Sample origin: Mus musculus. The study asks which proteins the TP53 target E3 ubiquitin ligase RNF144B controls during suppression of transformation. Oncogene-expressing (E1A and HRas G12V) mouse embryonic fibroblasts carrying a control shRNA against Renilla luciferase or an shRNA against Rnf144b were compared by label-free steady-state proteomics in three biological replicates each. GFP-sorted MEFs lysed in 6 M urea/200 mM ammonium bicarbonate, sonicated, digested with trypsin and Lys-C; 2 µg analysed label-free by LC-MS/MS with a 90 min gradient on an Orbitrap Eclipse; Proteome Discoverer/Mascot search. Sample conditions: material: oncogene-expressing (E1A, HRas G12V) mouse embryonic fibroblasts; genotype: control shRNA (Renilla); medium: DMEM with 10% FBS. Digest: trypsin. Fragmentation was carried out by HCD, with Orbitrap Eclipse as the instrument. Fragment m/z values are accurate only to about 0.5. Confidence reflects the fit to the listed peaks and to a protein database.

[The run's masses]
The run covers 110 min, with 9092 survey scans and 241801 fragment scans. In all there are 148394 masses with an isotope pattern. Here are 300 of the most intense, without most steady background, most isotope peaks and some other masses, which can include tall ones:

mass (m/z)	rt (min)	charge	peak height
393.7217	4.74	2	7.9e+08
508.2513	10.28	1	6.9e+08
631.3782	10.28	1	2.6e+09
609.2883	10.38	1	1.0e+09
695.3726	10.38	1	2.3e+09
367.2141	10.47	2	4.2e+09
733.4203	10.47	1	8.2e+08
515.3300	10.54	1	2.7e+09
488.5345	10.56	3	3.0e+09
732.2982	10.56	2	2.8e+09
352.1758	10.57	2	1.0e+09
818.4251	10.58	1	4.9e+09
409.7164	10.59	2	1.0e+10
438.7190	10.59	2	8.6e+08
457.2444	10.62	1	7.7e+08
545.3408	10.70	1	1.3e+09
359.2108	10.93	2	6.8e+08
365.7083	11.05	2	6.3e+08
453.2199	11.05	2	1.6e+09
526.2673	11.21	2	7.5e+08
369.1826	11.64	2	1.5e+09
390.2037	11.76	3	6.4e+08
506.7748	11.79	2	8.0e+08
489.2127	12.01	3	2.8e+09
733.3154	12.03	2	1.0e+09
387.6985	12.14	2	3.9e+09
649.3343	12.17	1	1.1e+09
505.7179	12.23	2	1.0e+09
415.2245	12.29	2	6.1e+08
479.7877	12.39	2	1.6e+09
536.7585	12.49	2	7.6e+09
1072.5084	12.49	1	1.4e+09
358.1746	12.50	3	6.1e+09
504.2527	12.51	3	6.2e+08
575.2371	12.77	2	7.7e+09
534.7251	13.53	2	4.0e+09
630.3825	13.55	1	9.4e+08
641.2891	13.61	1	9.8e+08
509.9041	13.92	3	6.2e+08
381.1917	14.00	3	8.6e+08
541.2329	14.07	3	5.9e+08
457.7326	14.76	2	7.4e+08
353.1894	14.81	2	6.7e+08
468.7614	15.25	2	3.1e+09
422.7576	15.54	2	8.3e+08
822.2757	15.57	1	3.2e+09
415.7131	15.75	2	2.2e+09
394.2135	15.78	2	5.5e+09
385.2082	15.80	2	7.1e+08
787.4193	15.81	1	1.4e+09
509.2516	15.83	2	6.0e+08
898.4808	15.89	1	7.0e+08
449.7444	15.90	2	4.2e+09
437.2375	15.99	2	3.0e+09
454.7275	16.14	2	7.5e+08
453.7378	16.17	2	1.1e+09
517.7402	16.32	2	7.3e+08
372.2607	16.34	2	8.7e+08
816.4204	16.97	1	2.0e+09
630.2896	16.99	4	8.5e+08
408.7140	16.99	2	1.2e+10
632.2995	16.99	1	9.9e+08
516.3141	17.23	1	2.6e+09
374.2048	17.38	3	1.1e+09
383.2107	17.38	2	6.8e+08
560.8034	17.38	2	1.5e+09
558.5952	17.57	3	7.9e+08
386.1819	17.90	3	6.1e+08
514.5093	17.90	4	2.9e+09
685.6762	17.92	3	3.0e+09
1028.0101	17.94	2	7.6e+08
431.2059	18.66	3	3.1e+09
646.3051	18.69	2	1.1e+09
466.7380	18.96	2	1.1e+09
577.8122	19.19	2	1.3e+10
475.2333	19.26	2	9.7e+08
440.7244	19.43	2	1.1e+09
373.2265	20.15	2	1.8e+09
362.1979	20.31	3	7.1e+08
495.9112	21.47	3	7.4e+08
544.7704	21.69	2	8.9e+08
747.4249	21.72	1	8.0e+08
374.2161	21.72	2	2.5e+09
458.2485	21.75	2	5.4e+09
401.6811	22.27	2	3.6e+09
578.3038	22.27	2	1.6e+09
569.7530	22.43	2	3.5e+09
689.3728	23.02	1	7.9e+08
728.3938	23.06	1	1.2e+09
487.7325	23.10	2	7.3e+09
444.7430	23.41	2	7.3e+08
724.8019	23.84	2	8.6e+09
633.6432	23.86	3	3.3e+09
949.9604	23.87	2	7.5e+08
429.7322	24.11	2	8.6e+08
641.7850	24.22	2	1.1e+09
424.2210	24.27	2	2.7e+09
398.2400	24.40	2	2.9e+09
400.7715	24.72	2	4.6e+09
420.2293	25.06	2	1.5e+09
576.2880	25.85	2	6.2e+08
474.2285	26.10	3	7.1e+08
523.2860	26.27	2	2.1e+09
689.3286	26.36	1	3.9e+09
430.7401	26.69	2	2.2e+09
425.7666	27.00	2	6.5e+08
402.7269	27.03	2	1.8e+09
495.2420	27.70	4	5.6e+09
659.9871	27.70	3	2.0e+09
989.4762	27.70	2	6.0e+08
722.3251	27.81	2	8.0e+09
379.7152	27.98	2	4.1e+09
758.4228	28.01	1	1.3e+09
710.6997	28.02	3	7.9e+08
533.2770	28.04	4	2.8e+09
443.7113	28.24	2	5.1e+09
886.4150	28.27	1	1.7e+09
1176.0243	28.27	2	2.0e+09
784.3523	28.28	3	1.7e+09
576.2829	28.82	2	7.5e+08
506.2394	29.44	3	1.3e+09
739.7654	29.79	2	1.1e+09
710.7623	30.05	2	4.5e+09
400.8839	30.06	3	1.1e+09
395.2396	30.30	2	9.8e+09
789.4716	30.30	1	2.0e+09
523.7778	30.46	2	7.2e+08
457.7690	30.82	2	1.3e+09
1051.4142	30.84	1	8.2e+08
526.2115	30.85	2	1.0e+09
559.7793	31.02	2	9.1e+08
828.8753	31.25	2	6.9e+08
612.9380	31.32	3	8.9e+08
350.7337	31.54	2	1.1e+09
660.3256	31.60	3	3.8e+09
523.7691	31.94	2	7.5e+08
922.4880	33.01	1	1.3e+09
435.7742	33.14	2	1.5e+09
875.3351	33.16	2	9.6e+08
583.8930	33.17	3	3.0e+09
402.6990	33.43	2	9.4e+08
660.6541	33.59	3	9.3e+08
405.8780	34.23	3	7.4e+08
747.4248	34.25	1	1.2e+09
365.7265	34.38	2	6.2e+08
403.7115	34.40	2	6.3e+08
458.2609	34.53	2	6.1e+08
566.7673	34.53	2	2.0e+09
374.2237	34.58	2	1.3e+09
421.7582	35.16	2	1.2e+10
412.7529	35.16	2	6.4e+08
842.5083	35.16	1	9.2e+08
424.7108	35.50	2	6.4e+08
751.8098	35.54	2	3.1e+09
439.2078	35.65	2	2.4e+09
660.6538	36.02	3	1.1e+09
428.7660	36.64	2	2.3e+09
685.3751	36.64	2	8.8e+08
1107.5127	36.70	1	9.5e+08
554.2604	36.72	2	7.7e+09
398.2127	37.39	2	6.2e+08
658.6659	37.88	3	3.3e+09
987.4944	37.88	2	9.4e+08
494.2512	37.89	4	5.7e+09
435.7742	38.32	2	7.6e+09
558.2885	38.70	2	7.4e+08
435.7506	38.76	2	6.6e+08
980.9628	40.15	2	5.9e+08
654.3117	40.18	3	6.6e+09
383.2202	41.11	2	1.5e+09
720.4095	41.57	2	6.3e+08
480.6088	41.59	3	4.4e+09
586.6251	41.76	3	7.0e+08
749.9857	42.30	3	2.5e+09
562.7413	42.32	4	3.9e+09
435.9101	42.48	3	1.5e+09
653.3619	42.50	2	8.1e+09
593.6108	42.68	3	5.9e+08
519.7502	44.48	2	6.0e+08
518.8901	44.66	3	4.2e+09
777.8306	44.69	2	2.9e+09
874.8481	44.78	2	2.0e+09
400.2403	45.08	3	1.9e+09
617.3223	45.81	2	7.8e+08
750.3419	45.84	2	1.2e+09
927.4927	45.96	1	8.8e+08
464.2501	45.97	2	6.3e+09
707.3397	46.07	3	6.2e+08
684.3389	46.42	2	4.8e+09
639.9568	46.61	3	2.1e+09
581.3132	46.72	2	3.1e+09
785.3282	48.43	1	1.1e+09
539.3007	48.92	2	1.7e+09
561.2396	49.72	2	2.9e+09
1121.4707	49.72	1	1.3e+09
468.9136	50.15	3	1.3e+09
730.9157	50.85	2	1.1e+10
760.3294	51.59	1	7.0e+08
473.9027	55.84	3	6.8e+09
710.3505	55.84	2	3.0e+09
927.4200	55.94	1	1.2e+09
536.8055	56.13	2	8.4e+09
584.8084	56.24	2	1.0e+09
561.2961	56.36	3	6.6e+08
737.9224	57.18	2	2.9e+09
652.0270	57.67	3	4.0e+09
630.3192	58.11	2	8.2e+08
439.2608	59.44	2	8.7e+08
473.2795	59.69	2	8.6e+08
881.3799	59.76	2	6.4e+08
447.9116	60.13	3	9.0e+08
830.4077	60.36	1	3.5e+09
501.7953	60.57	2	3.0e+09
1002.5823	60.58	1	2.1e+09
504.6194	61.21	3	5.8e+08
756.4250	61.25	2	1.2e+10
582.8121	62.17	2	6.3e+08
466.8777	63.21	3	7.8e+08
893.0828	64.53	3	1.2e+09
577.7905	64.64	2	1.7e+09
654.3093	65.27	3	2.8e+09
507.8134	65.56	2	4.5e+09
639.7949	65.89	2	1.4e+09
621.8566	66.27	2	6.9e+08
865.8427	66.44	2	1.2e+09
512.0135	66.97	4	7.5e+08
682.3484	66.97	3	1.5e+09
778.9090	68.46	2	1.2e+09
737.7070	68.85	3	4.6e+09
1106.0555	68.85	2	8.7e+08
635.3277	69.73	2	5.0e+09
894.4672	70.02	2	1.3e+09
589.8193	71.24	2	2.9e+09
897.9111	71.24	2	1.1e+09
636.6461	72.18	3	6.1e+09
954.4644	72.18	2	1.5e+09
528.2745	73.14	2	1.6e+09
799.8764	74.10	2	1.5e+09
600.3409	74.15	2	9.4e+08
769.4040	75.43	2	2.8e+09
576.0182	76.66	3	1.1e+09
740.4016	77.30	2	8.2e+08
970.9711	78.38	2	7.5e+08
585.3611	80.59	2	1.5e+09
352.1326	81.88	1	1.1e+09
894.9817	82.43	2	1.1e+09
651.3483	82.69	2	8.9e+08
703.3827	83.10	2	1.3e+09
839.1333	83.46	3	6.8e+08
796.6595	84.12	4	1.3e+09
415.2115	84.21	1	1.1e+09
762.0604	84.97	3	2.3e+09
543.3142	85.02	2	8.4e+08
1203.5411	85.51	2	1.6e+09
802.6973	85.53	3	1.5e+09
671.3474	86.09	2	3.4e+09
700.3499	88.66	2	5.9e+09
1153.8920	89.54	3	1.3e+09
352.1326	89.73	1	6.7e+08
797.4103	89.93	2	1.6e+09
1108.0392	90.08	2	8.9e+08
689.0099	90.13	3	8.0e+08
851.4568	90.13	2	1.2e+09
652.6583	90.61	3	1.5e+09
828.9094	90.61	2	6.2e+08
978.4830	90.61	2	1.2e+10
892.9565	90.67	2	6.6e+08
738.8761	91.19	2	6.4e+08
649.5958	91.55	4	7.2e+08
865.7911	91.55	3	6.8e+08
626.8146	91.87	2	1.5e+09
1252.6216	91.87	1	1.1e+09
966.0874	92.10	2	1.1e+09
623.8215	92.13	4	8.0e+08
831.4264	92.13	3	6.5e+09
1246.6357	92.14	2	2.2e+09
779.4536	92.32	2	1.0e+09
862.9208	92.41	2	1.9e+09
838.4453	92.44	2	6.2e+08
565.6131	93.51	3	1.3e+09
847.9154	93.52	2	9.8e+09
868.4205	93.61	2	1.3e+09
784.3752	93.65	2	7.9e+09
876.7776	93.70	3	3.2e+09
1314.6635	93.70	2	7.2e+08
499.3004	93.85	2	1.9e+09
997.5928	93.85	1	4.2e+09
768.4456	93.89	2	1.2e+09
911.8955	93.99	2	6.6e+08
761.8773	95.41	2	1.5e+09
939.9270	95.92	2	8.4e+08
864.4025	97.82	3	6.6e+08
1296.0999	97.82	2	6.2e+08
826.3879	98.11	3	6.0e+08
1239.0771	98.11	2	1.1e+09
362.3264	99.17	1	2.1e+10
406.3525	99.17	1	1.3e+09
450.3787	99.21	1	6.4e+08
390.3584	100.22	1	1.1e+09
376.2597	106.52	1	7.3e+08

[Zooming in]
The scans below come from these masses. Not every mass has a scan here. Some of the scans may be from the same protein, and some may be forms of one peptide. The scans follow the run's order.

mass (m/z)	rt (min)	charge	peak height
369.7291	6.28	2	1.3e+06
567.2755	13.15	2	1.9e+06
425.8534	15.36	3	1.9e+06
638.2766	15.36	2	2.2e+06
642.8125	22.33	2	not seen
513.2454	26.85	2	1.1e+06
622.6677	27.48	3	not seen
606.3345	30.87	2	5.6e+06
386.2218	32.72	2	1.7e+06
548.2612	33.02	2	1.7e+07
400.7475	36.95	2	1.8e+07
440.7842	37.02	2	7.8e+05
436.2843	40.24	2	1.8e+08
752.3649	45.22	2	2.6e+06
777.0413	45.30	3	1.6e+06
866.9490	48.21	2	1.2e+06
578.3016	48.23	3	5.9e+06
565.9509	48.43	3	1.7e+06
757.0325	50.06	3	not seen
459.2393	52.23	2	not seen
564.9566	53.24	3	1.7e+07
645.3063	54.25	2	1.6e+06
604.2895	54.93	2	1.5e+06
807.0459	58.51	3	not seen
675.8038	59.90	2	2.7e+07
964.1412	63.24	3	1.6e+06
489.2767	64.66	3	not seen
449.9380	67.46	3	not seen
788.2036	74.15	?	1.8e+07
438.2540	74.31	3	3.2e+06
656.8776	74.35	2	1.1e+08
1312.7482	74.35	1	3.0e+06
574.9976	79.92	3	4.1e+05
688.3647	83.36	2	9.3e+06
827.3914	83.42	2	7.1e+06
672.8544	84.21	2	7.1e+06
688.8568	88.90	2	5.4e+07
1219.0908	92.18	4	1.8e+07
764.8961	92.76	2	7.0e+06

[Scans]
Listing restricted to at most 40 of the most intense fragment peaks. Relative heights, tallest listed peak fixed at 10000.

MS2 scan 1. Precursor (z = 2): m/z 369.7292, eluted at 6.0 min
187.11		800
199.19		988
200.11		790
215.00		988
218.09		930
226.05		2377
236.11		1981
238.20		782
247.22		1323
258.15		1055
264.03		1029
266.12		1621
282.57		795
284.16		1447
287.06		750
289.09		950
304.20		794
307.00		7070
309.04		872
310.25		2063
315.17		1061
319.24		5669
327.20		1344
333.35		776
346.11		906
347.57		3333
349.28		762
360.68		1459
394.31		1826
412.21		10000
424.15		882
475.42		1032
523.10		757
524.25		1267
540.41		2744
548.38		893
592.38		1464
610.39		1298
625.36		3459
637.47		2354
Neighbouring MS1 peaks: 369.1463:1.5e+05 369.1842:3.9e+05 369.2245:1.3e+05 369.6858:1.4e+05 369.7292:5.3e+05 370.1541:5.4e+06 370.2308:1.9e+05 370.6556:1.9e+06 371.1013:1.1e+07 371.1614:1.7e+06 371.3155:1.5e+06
Marked peaks: 199.19 -> b2; 218.09 -> y2; 310.25 -> b3-NH3; 315.17 -> y3; 319.24 -> y6^2+; 327.20 -> b3; 360.68 -> p-H2O^2+; 412.21 -> y4; 540.41 -> y5; 592.38 -> b6; 637.47 -> y6
Proposed sequence: TPKPPAK
Estimated probability: 99%

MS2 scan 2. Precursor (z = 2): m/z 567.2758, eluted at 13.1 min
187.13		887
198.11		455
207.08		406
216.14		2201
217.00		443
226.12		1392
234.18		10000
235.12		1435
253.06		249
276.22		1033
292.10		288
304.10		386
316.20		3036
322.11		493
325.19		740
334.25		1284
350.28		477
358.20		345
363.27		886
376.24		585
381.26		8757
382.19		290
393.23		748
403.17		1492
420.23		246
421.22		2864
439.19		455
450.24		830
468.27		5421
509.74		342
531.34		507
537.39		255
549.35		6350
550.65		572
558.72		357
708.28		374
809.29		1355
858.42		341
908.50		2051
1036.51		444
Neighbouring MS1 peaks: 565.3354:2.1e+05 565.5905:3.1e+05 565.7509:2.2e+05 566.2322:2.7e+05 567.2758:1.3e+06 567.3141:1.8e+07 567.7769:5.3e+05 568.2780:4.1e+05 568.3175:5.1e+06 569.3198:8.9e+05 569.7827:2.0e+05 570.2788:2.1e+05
Marked peaks: 198.11 -> a2; 226.12 -> b2; 276.22 -> y2; 325.19 -> b3; 708.28 -> y6; 809.29 -> y7; 858.42 -> b8; 908.50 -> y8; 1036.51 -> y9
Proposed sequence: PQVTSETDTR
Estimated probability: 85%
Also possible: something else [15%]

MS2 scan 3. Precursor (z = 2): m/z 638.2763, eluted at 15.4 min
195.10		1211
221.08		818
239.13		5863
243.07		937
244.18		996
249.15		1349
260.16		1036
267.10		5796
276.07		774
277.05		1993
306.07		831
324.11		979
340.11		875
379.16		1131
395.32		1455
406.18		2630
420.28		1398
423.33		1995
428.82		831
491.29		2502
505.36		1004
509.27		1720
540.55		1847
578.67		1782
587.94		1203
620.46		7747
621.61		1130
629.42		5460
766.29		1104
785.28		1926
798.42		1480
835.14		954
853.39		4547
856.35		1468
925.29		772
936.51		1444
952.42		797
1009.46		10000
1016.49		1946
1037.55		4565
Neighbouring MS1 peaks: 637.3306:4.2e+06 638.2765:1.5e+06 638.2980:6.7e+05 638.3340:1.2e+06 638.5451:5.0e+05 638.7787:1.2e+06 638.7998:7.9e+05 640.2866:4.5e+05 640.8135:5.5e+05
Marked peaks: 239.13 -> a2; 249.15 -> b2-H2O; 260.16 -> y2; 267.10 -> b2; 306.07 -> b3-H2O; 324.11 -> b3; 395.32 -> a4; 420.28 -> y3; 423.33 -> b4; 428.82 -> b8^2+; 491.29 -> y4; 505.36 -> y9^2+; 629.42 -> p-H2O^2+; 766.29 -> y6; 785.28 -> b7; 853.39 -> y7; 856.35 -> b8; 952.42 -> y8; 1009.46 -> y9; 1016.49 -> b9
Proposed sequence: HEGVSC[Carbamidomethyl]DAC[Carbamidomethyl]LK
Estimated probability: 99%

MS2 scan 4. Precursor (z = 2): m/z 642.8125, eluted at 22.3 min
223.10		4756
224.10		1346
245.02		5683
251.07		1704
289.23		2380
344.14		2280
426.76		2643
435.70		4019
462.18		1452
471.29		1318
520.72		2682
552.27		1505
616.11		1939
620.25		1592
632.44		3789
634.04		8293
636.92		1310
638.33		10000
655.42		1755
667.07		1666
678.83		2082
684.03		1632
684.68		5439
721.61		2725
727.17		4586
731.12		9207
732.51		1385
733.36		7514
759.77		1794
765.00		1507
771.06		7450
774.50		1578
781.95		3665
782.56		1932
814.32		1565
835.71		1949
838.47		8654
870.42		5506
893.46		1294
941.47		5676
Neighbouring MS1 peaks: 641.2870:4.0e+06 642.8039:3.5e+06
Marked peaks: 245.02 -> b2; 289.23 -> y2; 344.14 -> b3; 435.70 -> y7^2+; 471.29 -> y8^2+; 520.72 -> y9^2+; 552.27 -> b5; 632.44 -> y5; 634.04 -> p-H2O^2+; 733.36 -> y6; 870.42 -> y7; 941.47 -> y8
Proposed sequence: DEVAHTLTENR
Estimated probability: 99%

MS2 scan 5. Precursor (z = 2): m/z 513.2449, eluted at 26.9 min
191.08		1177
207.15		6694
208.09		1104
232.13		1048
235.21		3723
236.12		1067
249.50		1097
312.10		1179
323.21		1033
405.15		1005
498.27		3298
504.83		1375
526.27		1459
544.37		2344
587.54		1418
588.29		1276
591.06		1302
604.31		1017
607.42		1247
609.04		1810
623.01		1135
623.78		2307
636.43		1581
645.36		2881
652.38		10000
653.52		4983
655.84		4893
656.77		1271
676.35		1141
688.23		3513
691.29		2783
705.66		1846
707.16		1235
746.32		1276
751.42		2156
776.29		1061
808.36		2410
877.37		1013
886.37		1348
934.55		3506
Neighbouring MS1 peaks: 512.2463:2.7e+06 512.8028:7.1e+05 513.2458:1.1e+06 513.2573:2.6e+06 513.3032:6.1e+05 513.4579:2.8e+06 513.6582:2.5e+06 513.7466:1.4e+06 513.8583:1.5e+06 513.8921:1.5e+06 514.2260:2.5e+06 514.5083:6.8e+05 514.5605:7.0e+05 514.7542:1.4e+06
Marked peaks: no ion series assigned
Proposed sequence: unknown

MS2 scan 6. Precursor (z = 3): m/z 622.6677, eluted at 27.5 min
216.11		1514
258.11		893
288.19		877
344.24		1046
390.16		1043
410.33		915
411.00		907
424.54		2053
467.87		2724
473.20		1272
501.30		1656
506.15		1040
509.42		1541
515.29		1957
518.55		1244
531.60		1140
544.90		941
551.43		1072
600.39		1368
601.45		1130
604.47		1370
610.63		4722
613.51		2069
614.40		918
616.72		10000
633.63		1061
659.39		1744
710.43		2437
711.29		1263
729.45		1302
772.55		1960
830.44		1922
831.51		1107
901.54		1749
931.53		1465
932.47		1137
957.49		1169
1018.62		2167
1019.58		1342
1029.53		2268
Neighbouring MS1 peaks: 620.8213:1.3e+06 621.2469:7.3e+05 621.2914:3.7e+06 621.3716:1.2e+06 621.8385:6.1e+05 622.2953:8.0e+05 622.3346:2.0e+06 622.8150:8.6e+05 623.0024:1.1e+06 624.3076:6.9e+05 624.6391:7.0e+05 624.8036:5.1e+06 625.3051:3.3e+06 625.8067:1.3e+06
Marked peaks: 424.54 -> b7^2+; 467.87 -> b8^2+; 501.30 -> y4; 509.42 -> b9-H2O^2+; 518.55 -> b9^2+; 600.39 -> y5; 616.72 -> p-H2O^3+; 633.63 -> b11^2+; 710.43 -> b6; 711.29 -> b6 13C; 729.45 -> y6; 830.44 -> y7; 831.51 -> y7 13C; 931.53 -> y8; 1018.62 -> y9; 1019.58 -> y9 13C
Proposed sequence: RPELLTHSTTEVTQPR selected as M+1
Estimated probability: 90%

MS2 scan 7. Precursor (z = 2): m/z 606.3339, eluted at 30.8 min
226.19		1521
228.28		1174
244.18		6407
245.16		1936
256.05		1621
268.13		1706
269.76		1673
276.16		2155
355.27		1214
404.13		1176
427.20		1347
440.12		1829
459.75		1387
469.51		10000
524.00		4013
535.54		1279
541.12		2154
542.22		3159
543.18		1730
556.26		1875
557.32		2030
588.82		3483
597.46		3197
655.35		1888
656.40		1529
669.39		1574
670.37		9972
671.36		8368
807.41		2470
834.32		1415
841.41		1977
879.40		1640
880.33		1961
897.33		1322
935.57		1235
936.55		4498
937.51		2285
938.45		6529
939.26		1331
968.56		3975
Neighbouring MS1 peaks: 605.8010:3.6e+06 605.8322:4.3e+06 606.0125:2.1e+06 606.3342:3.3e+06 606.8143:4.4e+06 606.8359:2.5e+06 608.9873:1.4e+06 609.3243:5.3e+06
Marked peaks: 226.19 -> b2-H2O; 244.18 -> b2; 256.05 -> y2-H2O; 355.27 -> b4-NH3; 556.26 -> y6; 597.46 -> p-H2O^2+; 669.39 -> y7; 897.33 -> y11; 938.45 -> b12; 939.26 -> b12 13C; 968.56 -> y12
Proposed sequence: RSAGGGGLPGAGVR
Estimated probability: 75%
Also possible: FQEHIIQAPK selected as M+1 [10%]; something else [15%]
Different peptides fit this precursor.

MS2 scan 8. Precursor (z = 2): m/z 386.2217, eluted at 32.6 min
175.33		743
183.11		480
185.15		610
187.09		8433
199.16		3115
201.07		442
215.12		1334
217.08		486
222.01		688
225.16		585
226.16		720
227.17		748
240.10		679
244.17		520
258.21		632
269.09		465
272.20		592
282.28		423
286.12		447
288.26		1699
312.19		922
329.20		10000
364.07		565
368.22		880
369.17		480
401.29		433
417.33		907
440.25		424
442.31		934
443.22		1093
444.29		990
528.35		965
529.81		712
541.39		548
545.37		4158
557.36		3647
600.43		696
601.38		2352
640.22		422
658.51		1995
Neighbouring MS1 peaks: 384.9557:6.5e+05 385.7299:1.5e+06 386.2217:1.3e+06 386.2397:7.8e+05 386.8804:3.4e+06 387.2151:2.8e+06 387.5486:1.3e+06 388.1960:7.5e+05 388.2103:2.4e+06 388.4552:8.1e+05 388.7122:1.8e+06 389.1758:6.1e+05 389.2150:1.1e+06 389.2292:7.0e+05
Marked peaks: 187.09 -> a2; 215.12 -> b2; 312.19 -> y3-NH3; 329.20 -> y3; 443.22 -> b4; 444.29 -> y4; 557.36 -> y5
Proposed sequence: TLLDPGR
Estimated probability: 50%
Also possible: ITDLGPR [10%]; something else [40%]
Different peptides fit this precursor.

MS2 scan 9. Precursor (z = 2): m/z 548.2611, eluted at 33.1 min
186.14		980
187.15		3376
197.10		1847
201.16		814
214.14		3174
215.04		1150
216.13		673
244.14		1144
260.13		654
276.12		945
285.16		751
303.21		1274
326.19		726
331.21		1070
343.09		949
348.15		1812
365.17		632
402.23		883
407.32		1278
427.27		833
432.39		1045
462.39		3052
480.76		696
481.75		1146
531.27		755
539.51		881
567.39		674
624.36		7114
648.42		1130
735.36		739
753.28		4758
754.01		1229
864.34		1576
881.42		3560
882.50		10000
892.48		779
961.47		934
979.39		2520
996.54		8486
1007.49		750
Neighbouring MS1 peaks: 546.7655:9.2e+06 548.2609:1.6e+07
Marked peaks: 186.14 -> a2; 197.10 -> b2-NH3; 214.14 -> b2; 260.13 -> y2; 326.19 -> b3-NH3; 343.09 -> b3; 407.32 -> y3; 539.51 -> p-H2O^2+; 567.39 -> y4; 624.36 -> y5; 735.36 -> y6-H2O; 753.28 -> y6; 864.34 -> y7-H2O; 882.50 -> y7; 979.39 -> y8-NH3; 996.54 -> y8
Proposed sequence: VNEEGC[Carbamidomethyl]FIK
Estimated probability: 99%

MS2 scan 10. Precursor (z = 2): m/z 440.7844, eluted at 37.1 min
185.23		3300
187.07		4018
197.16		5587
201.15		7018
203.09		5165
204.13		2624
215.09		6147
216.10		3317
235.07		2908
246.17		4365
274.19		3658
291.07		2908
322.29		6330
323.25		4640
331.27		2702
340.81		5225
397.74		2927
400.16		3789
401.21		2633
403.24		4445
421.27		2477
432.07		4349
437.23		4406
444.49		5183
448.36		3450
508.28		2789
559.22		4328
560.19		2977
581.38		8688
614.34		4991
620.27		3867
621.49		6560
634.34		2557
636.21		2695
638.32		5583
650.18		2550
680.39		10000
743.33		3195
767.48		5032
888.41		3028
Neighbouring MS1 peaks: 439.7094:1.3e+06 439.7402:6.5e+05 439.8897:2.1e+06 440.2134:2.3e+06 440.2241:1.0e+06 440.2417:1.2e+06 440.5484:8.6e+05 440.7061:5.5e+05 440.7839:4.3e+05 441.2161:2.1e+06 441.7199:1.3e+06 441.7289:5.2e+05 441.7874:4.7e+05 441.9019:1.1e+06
Marked peaks: 201.15 -> b2; 291.07 -> y5^2+; 331.27 -> y3; 340.81 -> y6^2+; 397.74 -> y7^2+; 432.07 -> p-H2O^2+; 437.23 -> b4; 444.49 -> y4; 581.38 -> y5; 621.49 -> b6; 680.39 -> y6
Proposed sequence: SLVHLALK
Estimated probability: 99%

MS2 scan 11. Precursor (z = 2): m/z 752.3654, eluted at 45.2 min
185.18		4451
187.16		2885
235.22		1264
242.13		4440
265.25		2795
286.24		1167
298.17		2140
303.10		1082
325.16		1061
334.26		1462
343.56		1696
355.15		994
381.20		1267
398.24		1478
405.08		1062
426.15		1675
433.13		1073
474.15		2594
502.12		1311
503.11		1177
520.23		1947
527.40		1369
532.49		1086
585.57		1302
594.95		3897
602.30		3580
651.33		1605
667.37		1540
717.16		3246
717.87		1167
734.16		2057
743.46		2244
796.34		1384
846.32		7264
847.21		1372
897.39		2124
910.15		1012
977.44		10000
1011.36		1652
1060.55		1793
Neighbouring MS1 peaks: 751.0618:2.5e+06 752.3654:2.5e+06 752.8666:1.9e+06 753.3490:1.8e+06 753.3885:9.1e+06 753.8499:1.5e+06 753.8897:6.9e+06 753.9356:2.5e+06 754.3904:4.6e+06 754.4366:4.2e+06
Marked peaks: 185.18 -> b2; 298.17 -> b3; 303.10 -> y2; 398.24 -> a4; 426.15 -> b4; 474.15 -> y4; 527.40 -> b5; 594.95 -> y10-H2O^2+; 602.30 -> y5; 717.16 -> y6; 743.46 -> p-H2O^2+; 846.32 -> y7; 847.21 -> y7 13C; 977.44 -> y8
Proposed sequence: ALLQTMEDQGNQR
Estimated probability: 99%

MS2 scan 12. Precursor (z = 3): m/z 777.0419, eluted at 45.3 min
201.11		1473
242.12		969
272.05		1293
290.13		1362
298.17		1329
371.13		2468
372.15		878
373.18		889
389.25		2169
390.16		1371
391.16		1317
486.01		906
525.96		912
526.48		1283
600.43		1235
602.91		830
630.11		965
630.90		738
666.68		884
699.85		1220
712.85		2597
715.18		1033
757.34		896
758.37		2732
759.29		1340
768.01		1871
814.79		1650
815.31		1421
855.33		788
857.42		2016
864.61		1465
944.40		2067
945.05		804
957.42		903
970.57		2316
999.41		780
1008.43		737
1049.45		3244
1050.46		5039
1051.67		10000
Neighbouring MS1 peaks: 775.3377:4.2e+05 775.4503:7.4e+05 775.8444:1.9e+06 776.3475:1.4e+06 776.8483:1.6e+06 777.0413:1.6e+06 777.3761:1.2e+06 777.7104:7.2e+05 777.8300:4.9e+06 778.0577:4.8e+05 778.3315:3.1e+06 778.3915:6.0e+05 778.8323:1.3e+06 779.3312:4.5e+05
Marked peaks: 201.11 -> b2; 486.01 -> y10^2+; 526.48 -> y11-H2O^2+; 600.43 -> y6; 699.85 -> y14^2+; 757.34 -> y15^2+; 758.37 -> y8; 759.29 -> y8 13C; 814.79 -> y16^2+; 855.33 -> y17-H2O^2+; 857.42 -> y9; 864.61 -> y17^2+; 944.40 -> y18^2+; 970.57 -> y10; 999.41 -> y19-H2O^2+; 1008.43 -> y19^2+
Proposed sequence: EAIQC[Carbamidomethyl]VDN[Deamidated]NQSVLVSAHTSAGK
Estimated probability: 75%
Also possible: EAIQC[Carbamidomethyl]VDNN[Deamidated]QSVLVSAHTSAGK [15%]
Localization is not certain.

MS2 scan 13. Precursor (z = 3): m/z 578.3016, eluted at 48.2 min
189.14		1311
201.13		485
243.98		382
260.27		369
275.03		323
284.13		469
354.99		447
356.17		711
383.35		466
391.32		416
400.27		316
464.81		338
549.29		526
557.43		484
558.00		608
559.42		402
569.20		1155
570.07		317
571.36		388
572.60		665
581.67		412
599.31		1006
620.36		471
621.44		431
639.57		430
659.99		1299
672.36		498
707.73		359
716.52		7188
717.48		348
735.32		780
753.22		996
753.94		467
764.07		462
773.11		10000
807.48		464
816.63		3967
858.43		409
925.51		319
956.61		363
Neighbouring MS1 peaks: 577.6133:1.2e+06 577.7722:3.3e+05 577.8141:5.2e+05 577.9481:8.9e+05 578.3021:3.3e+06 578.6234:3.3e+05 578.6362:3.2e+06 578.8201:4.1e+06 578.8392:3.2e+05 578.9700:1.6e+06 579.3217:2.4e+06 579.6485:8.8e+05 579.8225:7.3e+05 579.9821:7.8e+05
Marked peaks: 189.14 -> b2; 260.27 -> y2; 284.13 -> b3-H2O; 391.32 -> y3; 549.29 -> y5; 557.43 -> b11^2+; 571.36 -> b5; 620.36 -> y6; 659.99 -> y13^2+; 716.52 -> y14^2+; 735.32 -> y7; 773.11 -> y15^2+; 816.63 -> y16^2+
Proposed sequence: TSILRPGGSEDASAMLK
Estimated probability: 99%

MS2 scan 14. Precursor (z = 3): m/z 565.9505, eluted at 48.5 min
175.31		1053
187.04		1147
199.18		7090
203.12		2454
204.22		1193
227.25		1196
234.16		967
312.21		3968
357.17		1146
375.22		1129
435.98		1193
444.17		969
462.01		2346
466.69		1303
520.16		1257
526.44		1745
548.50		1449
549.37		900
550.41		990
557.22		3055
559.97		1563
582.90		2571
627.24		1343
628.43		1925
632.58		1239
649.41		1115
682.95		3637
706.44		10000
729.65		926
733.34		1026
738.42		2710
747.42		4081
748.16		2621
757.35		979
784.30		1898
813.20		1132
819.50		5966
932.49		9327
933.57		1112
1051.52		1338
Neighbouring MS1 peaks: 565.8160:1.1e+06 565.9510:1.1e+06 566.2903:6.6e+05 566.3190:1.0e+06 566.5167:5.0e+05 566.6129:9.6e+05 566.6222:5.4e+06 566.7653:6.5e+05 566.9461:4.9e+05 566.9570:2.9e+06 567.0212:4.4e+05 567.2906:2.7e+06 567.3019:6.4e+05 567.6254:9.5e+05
Marked peaks: 203.12 -> b2; 357.17 -> y3-H2O; 375.22 -> y3; 526.44 -> y9^2+ or b10-H2O^2+; 559.97 -> p-H2O^3+; 582.90 -> y10^2+; 627.24 -> y5; 632.58 -> y11^2+; 682.95 -> y12^2+; 738.42 -> y13-H2O^2+; 747.42 -> y13^2+; 813.20 -> y14^2+; 819.50 -> b8; 1051.52 -> y9
Proposed sequence: AMETVLSSHIHDLDK
Estimated probability: 99%

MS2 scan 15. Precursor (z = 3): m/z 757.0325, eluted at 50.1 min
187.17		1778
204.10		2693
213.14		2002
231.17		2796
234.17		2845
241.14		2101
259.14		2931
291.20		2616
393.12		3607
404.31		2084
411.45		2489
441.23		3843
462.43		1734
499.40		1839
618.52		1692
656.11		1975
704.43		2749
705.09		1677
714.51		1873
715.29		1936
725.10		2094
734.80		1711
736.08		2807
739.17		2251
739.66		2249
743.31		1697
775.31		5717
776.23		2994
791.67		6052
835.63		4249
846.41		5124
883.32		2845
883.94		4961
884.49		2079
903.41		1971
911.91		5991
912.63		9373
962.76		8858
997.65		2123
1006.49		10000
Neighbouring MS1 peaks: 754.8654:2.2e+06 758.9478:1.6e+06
Marked peaks: 231.17 -> a2; 234.17 -> y2; 241.14 -> b2-H2O; 259.14 -> b2; 656.11 -> b13^2+; 704.43 -> y6; 743.31 -> y14^2+; 775.31 -> y7; 776.23 -> y7 13C; 791.67 -> y15^2+; 846.41 -> y8; 883.94 -> y17^2+; 911.91 -> y18^2+; 962.76 -> y19^2+; 1006.49 -> y20^2+
Proposed sequence: EESTGPSPTHTGELAAIEVESK
Estimated probability: 99%

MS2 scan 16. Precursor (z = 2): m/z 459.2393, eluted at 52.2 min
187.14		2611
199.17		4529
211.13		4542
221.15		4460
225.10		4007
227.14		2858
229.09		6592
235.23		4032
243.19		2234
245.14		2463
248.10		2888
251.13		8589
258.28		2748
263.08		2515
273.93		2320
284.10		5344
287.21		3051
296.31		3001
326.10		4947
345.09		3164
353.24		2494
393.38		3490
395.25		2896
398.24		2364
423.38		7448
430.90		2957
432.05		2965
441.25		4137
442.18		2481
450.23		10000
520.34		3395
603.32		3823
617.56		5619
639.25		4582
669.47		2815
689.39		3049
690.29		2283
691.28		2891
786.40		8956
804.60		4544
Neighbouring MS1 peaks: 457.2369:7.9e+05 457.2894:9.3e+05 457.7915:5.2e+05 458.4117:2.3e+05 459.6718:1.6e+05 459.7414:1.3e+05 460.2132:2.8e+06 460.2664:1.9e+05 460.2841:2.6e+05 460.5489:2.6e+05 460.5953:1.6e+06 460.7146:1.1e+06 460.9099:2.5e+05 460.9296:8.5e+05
Marked peaks: 211.13 -> y2-H2O; 229.09 -> y2; 284.10 -> b3-NH3; 326.10 -> y3; 398.24 -> b4; 423.38 -> y4; 450.23 -> p-H2O^2+; 520.34 -> y5; 617.56 -> y6; 689.39 -> b7; 786.40 -> b8
Proposed sequence: GNEPPPPPL
Estimated probability: 99%

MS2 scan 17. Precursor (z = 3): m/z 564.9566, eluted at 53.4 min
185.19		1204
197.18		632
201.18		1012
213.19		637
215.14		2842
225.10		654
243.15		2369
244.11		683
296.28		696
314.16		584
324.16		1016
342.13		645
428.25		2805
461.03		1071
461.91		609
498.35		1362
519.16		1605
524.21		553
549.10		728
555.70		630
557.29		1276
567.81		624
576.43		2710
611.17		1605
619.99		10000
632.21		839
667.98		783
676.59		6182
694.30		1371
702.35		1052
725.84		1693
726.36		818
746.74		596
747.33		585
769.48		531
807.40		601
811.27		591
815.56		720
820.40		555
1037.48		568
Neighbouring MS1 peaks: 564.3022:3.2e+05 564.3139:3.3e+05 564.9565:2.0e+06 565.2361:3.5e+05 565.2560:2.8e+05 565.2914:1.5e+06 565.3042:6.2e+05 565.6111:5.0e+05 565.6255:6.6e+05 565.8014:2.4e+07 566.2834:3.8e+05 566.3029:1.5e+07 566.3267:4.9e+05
Marked peaks: 215.14 -> a2; 225.10 -> b2-H2O; 243.15 -> b2; 324.16 -> b3-H2O; 342.13 -> b3; 428.25 -> y4; 519.16 -> y9^2+; 524.21 -> b5-H2O; 557.29 -> y5; 576.43 -> y10^2+; 611.17 -> y11-H2O^2+ or y11-NH3^2+; 619.99 -> y11^2+; 676.59 -> y12^2+; 694.30 -> y6; 725.84 -> y13^2+; 807.40 -> y7; 1037.48 -> y9
Proposed sequence: ELVLSNN[Deamidated]DLHEPGVR
Estimated probability: 75%
Also possible: ELVLSN[Deamidated]NDLHEPGVR [10%]
Localization is not certain.

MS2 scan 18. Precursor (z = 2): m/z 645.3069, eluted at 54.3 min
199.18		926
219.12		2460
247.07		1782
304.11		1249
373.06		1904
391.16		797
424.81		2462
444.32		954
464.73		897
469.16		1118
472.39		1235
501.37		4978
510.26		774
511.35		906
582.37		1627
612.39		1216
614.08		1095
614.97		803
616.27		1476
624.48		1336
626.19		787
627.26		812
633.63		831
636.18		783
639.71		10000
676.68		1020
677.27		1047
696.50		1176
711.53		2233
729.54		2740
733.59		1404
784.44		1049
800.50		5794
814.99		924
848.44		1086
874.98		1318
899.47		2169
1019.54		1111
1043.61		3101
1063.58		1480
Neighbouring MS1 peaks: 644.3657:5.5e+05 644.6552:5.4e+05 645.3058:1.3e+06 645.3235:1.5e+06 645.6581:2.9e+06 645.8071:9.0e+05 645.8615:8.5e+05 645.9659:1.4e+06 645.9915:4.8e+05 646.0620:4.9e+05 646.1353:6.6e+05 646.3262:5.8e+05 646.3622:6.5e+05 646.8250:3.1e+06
Marked peaks: 219.12 -> a2; 247.07 -> b2; 304.11 -> b3; 373.06 -> b4-H2O; 391.16 -> b4; 501.37 -> y5; 616.27 -> y6; 636.18 -> p-H2O^2+; 729.54 -> y7; 800.50 -> y8; 899.47 -> y9; 1043.61 -> y11
Proposed sequence: DMGSVALDPEAGK
Estimated probability: 99%

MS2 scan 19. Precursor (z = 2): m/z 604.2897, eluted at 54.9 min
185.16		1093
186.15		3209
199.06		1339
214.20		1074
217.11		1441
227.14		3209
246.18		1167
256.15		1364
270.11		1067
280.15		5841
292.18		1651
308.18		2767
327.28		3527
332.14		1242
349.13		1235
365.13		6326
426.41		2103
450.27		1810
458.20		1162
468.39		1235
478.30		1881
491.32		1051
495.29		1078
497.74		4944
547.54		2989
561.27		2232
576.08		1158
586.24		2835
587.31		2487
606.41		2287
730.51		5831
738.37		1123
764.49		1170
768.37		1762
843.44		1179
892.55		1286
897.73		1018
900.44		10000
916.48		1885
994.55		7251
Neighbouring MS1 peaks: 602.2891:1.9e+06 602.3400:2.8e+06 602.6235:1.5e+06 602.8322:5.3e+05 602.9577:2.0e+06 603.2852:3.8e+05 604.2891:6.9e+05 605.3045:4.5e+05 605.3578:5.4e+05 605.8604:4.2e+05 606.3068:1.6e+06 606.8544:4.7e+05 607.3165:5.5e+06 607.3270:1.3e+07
Marked peaks: 280.15 -> a2; 308.18 -> b2; 365.13 -> b3; 450.27 -> a4; 478.30 -> b4; 606.41 -> b5; 730.51 -> y6; 843.44 -> y7; 900.44 -> y8
Proposed sequence: C[Carbamidomethyl]FGLQPGC[Carbamidomethyl]LR
Estimated probability: 65%
Also possible: something else [35%]

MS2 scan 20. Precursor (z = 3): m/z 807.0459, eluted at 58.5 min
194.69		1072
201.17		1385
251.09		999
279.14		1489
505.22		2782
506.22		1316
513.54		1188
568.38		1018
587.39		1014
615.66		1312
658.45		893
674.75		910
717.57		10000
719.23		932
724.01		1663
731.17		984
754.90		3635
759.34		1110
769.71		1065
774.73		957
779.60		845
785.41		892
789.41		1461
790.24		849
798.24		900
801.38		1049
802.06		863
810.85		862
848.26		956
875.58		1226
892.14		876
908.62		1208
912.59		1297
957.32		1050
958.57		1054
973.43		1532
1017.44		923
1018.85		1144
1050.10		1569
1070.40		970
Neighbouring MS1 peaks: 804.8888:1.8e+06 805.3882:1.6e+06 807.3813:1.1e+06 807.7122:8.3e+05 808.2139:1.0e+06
Marked peaks: 505.22 -> y5; 717.57 -> y7; 724.01 -> y13^2+; 759.34 -> b6; 774.73 -> y14^2+; 801.38 -> p-H2O^3+; 912.59 -> y16^2+; 958.57 -> y9; 973.43 -> b8
Proposed sequence: IC[Carbamidomethyl]ANHYITPMMELKPN[Deamidated]AGSDR
Estimated probability: 40%
Also possible: something else [60%]

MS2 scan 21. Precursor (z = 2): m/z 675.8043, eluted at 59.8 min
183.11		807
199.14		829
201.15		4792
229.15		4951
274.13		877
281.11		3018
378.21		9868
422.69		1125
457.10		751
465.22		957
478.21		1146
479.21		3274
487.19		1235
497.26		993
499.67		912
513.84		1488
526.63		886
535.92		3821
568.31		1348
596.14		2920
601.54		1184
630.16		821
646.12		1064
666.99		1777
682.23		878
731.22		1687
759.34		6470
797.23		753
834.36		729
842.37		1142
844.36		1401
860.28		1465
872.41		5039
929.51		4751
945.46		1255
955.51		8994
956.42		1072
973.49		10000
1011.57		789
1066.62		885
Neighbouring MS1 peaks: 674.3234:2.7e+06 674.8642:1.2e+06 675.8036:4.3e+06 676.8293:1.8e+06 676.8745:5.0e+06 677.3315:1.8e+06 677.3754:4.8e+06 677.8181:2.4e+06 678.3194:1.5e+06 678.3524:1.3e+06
Marked peaks: 274.13 -> b2; 281.11 -> y2; 378.21 -> y3; 479.21 -> y4; 487.19 -> b8^2+; 535.92 -> b9^2+; 568.31 -> a5; 596.14 -> b5; 666.99 -> p-H2O^2+; 759.34 -> b6; 872.41 -> b7; 945.46 -> a8; 955.51 -> b8-H2O; 973.49 -> b8
Proposed sequence: IC[Carbamidomethyl]ANHYITPMM
Estimated probability: 99%

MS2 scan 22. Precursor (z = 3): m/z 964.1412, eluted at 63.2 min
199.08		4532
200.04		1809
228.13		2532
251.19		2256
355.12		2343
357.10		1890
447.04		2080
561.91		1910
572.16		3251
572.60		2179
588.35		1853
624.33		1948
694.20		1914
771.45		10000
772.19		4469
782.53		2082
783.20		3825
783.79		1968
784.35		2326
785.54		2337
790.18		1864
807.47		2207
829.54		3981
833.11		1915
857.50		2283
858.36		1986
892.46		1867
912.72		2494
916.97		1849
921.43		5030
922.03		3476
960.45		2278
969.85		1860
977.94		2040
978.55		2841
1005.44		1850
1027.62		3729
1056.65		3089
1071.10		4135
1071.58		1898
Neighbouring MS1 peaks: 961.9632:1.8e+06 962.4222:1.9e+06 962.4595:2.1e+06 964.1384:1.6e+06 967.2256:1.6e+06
Marked peaks: 199.08 -> a2; 355.12 -> b3; 357.10 -> y3-NH3; 572.16 -> y5 or y16^3+; 771.45 -> y14^2+; 829.54 -> y7; 857.50 -> y16^2+; 921.43 -> y17^2+; 977.94 -> y18^2+; 1027.62 -> y19^2+; 1071.10 -> y20^2+
Proposed sequence: LLQSC[Carbamidomethyl]FSVLQGDPQAASEEEKPTAQR selected as M+1
Estimated probability: 90%

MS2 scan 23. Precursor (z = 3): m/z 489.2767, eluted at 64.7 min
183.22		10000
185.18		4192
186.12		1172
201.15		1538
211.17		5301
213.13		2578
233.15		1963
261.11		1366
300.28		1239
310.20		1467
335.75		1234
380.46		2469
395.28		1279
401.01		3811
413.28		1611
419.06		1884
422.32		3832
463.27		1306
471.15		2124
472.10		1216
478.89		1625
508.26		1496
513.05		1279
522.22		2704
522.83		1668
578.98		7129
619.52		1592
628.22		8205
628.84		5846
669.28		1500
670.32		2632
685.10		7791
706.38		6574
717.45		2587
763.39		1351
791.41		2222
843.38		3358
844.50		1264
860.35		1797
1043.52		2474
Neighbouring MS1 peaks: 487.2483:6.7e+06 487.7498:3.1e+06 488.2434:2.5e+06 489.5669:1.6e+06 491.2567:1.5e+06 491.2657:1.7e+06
Marked peaks: 183.22 -> a2; 211.17 -> b2; 310.20 -> b3; 395.28 -> a4; 413.28 -> y8-H2O^2+ or y12-H2O^3+; 422.32 -> y8^2+; 463.27 -> y5; 478.89 -> y9^2+; 522.22 -> y10^2+; 578.98 -> y11^2+; 619.52 -> y12-H2O^2+; 628.22 -> y12^2+; 685.10 -> y13^2+; 706.38 -> y7; 843.38 -> y8; 844.50 -> y8 13C; 1043.52 -> y10
Proposed sequence: PLVLSLHGWTGTGK
Estimated probability: 99%

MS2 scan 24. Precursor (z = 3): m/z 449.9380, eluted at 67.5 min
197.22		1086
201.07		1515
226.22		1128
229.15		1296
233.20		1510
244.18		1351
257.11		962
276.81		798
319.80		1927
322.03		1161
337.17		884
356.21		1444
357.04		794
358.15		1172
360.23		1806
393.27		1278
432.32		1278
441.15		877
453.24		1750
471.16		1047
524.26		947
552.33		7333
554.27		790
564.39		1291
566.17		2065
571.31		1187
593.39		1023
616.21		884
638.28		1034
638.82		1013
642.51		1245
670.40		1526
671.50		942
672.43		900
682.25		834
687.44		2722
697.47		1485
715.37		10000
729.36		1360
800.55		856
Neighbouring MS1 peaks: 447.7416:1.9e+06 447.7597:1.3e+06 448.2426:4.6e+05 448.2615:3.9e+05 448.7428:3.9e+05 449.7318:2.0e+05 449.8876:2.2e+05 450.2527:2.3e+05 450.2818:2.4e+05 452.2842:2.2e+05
Marked peaks: 226.22 -> y2-H2O; 244.18 -> y2; 322.03 -> y6^2+; 552.33 -> b11^2+; 593.39 -> b6; 638.82 -> y12^2+; 642.51 -> y6
Proposed sequence: ALTHGIIGDLLPK
Estimated probability: 90%

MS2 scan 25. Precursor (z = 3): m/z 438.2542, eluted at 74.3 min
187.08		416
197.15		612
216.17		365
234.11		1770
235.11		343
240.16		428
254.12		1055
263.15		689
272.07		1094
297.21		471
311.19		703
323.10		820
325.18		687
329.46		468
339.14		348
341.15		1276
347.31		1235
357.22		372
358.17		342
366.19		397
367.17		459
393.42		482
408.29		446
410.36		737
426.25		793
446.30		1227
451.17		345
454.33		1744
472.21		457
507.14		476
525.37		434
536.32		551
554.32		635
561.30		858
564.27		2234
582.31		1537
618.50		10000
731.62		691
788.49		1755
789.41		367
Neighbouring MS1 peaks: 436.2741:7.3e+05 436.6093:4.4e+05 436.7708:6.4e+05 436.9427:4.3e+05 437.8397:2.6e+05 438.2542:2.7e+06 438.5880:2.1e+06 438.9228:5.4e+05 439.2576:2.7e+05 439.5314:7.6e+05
Marked peaks: 197.15 -> b2; 216.17 -> y2-H2O; 234.11 -> y2; 254.12 -> b3; 323.10 -> b4-H2O; 341.15 -> b4; 347.31 -> y3; 366.19 -> y7^2+; 446.30 -> y4; 454.33 -> b5; 525.37 -> b6; 561.30 -> y5; 564.27 -> b7-H2O; 582.31 -> b7; 618.50 -> y6; 788.49 -> y8; 789.41 -> y8 13C
Proposed sequence: PVGSLAGIGDVLSK
Estimated probability: 99%

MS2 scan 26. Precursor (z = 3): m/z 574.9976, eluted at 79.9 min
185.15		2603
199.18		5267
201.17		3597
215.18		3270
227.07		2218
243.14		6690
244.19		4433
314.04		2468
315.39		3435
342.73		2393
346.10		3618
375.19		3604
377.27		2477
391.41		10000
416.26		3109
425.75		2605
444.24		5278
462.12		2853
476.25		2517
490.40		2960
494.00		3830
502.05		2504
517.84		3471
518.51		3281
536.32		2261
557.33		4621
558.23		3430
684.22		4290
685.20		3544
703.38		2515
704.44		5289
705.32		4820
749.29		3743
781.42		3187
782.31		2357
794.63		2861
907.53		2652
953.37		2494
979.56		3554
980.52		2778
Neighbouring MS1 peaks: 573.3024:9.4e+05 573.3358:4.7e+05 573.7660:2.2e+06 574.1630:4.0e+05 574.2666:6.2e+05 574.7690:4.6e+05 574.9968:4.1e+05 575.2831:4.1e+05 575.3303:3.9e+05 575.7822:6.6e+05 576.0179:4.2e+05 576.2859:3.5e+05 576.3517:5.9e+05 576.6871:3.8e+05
Marked peaks: 199.18 -> a2; 227.07 -> b2; 342.73 -> y6^2+; 375.19 -> y3; 391.41 -> y7^2+; 490.40 -> y4 or y9^2+; 518.51 -> b5; 684.22 -> y6; 749.29 -> y14^2+; 781.42 -> y7; 979.56 -> y9; 980.52 -> y9 13C
Proposed sequence: ILPPPLIPTPPPDEAR
Estimated probability: 90%

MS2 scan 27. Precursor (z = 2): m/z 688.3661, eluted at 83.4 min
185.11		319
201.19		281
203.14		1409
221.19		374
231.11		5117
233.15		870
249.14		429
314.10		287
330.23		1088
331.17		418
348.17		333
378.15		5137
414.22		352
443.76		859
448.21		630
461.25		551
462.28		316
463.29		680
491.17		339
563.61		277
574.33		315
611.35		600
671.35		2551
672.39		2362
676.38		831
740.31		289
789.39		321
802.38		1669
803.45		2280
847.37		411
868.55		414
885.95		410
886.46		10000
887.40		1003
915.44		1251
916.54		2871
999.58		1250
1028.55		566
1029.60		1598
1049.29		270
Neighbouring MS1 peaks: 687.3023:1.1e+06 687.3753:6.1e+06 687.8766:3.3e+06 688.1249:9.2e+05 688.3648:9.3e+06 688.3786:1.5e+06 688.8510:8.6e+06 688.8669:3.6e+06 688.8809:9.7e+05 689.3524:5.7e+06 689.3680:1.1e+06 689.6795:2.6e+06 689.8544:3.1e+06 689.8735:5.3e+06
Marked peaks: 221.19 -> a2; 231.11 -> b2-H2O; 249.14 -> b2; 330.23 -> b3-H2O; 348.17 -> b3; 461.25 -> b4; 671.35 -> y6; 802.38 -> y7; 915.44 -> y8; 916.54 -> b8; 1028.55 -> y9
Proposed sequence: FTVLLMPNGPMR
Estimated probability: 99%

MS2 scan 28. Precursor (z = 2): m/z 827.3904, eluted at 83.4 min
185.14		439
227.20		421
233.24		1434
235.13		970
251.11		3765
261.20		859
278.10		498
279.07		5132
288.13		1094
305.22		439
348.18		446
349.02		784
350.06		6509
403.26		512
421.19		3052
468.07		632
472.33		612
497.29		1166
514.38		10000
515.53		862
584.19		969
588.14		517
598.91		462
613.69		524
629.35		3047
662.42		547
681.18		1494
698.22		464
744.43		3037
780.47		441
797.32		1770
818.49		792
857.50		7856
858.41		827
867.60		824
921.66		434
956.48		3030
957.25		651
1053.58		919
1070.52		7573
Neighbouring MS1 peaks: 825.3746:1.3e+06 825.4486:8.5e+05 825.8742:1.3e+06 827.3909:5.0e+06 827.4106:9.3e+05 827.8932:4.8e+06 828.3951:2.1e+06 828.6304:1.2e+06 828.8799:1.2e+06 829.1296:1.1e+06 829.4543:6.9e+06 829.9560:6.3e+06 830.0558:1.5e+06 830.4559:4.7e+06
Marked peaks: 251.11 -> a2; 261.20 -> b2-H2O; 279.07 -> b2; 288.13 -> y2; 350.06 -> b3; 403.26 -> b4-H2O; 421.19 -> b4; 497.29 -> y4-NH3; 514.38 -> y4; 515.53 -> y4 13C; 584.19 -> b5; 629.35 -> y5; 681.18 -> b6-NH3; 698.22 -> b6; 744.43 -> y6; 797.32 -> b7; 818.49 -> p-H2O^2+; 857.50 -> y7; 858.41 -> y7 13C; 956.48 -> y8; 1053.58 -> y9-NH3; 1070.52 -> y9
Proposed sequence: DYAAYNVLDDPELR
Estimated probability: 99%

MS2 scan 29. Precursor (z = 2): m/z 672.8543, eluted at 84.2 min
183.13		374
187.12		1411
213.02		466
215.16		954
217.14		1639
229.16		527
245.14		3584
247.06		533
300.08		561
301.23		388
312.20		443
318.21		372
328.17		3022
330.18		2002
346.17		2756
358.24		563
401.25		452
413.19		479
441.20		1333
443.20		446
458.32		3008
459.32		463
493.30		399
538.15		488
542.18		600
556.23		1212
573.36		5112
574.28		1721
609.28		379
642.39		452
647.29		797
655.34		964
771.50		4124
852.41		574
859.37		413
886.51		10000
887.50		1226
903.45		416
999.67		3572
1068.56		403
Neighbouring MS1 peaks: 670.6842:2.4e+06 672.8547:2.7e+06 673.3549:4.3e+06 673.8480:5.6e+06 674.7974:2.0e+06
Marked peaks: 217.14 -> a2; 245.14 -> b2; 318.21 -> a3; 328.17 -> b3-H2O; 346.17 -> b3; 401.25 -> y3; 441.20 -> b4-H2O; 458.32 -> y4; 556.23 -> b5-H2O; 573.36 -> y5; 574.28 -> b5; 655.34 -> b6-H2O; 771.50 -> y7; 859.37 -> a8; 886.51 -> y8; 999.67 -> y9
Proposed sequence: DETLDVVN[Deamidated]GLLR
Estimated probability: 99%

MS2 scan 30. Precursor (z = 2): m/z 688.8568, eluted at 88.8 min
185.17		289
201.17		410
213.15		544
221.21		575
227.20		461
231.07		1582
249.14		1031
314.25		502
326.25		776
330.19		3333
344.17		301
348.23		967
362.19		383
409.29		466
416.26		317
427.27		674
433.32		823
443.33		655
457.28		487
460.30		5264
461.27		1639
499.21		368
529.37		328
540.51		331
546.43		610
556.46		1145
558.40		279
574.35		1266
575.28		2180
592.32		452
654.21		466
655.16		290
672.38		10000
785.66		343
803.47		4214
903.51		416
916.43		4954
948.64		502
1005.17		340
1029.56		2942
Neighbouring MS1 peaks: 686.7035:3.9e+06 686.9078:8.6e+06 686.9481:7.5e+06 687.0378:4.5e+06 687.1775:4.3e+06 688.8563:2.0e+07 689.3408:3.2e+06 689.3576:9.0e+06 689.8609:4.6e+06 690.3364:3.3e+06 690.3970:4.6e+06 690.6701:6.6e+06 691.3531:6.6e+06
Compared with scan 27, this peptide measures about 0.98 Da heavier. Shared peaks include scan 27's b2, b3 and b4.
Marked peaks: 221.21 -> a2; 231.07 -> b2-H2O; 249.14 -> b2; 330.19 -> b3-H2O; 348.23 -> b3; 433.32 -> a4; 460.30 -> y4; 461.27 -> b4; 546.43 -> a5; 556.46 -> b5-H2O; 574.35 -> b5; 575.28 -> y5; 672.38 -> y6; 803.47 -> y7; 916.43 -> y8; 1029.56 -> y9
Proposed sequence: FTVLLMPN[Deamidated]GPMR
Estimated probability: 90%

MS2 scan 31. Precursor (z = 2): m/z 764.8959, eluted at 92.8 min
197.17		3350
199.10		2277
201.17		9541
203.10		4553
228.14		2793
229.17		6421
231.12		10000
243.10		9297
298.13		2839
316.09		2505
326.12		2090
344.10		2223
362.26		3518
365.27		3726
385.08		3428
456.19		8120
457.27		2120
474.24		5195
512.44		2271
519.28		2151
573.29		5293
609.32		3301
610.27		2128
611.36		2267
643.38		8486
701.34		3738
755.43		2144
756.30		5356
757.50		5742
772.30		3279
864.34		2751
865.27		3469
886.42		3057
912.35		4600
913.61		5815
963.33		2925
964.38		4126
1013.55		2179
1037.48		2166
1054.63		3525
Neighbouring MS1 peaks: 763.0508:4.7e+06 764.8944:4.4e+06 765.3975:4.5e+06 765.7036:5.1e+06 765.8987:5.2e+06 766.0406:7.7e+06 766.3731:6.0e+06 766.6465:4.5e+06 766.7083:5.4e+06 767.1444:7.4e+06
Marked peaks: 201.17 -> a2; 229.17 -> b2; 298.13 -> b3-H2O; 316.09 -> b3; 344.10 -> y3-H2O; 362.26 -> y3; 456.19 -> b5-H2O; 474.24 -> b5; 573.29 -> b6; 643.38 -> y6; 701.34 -> b7; 755.43 -> b8-NH3; 757.50 -> y7; 772.30 -> b8; 886.42 -> b9; 1037.48 -> b11-NH3; 1054.63 -> b11
Proposed sequence: DISSAVQANPALTEL
Estimated probability: 99%

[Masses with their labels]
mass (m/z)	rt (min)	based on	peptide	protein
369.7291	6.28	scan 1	TPKPPAK	Nolc1
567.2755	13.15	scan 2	PQVTSETDTR	Akt1 (or a close relative)
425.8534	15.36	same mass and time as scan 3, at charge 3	HEGVSC[Carbamidomethyl]DAC[Carbamidomethyl]LK	Kcmf1
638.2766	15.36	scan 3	HEGVSC[Carbamidomethyl]DAC[Carbamidomethyl]LK	Kcmf1
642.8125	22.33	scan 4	DEVAHTLTENR	Akt1
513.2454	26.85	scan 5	unlabelled	-
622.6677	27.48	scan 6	RPELLTHSTTEVTQPR selected as M+1	Gtf2i
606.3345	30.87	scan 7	RSAGGGGLPGAGVR (uncertain)	Glrx5, if the peptide is right
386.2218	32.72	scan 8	TLLDPGR (uncertain)	-
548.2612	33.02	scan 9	VNEEGC[Carbamidomethyl]FIK	Tspan6
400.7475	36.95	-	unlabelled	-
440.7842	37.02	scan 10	SLVHLALK	Mroh1
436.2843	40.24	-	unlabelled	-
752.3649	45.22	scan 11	ALLQTMEDQGNQR	Ipo5
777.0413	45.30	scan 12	EAIQC[Carbamidomethyl]VDN[Deamidated]NQSVLVSAHTSAGK (site uncertain)	Mtrex
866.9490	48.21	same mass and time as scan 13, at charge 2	TSILRPGGSEDASAMLK	Thop1
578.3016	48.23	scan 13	TSILRPGGSEDASAMLK	Thop1
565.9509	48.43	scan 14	AMETVLSSHIHDLDK	Mroh1
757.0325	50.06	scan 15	EESTGPSPTHTGELAAIEVESK	Snx15
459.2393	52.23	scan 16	GNEPPPPPL	Kcmf1
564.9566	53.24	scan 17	ELVLSNN[Deamidated]DLHEPGVR (site uncertain)	Rnh1
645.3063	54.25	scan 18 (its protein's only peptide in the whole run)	DMGSVALDPEAGK	Gpn1 (rests on one peptide)
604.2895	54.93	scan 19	C[Carbamidomethyl]FGLQPGC[Carbamidomethyl]LR (uncertain)	Thop1, if the peptide is right
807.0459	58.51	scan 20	IC[Carbamidomethyl]ANHYITPMMELKPN[Deamidated]AGSDR (only a guess)	Ranbp1, if the peptide is right
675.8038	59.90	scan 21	IC[Carbamidomethyl]ANHYITPMM	Ranbp1
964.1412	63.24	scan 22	LLQSC[Carbamidomethyl]FSVLQGDPQAASEEEKPTAQR selected as M+1	Zzef1
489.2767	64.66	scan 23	PLVLSLHGWTGTGK	Tor2a
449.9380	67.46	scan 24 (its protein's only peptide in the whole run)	ALTHGIIGDLLPK	Trim37 (rests on one peptide)
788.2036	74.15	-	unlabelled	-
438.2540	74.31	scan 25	PVGSLAGIGDVLSK	Banf1
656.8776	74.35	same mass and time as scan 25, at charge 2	PVGSLAGIGDVLSK	Banf1
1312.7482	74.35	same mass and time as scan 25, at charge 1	PVGSLAGIGDVLSK	Banf1
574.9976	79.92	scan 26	ILPPPLIPTPPPDEAR	Snx15
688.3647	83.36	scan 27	FTVLLMPNGPMR	Pa2g4
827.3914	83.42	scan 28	DYAAYNVLDDPELR	Glrx5
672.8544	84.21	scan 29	DETLDVVN[Deamidated]GLLR	Nt5c3b
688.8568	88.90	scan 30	FTVLLMPN[Deamidated]GPMR	Pa2g4
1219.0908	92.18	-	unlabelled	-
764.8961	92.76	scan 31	DISSAVQANPALTEL	Rnh1

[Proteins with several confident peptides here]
- Scans 2 and 4: 2 peptides of RAC-alpha serine/threonine-protein kinase (Akt1, P31750). These scans cover residues 190-200 and 427-436 of its 480 residues. 1 of the peptides could also come from a close relative.
- Scans 3 and 16: 2 peptides of E3 ubiquitin-protein ligase KCMF1 (Kcmf1, Q80UY2). These scans cover residues 4-14 and 373-381 of its 381 residues.
- Scans 10 and 14: 2 peptides of Maestro heat-like repeat-containing protein family member 1 (Mroh1, E0CZ22). These scans cover residues 68-82 and 506-513 of its 1640 residues.
- Scans 15 and 26: 2 peptides of Sorting nexin-15 (Snx15, Q91WE1). These scans cover residues 140-155 and 221-242 of its 337 residues.
- Scans 17 and 31: 2 peptides of Ribonuclease inhibitor (Rnh1, Q91VI7). These scans cover residues 42-56 and 169-183 of its 456 residues.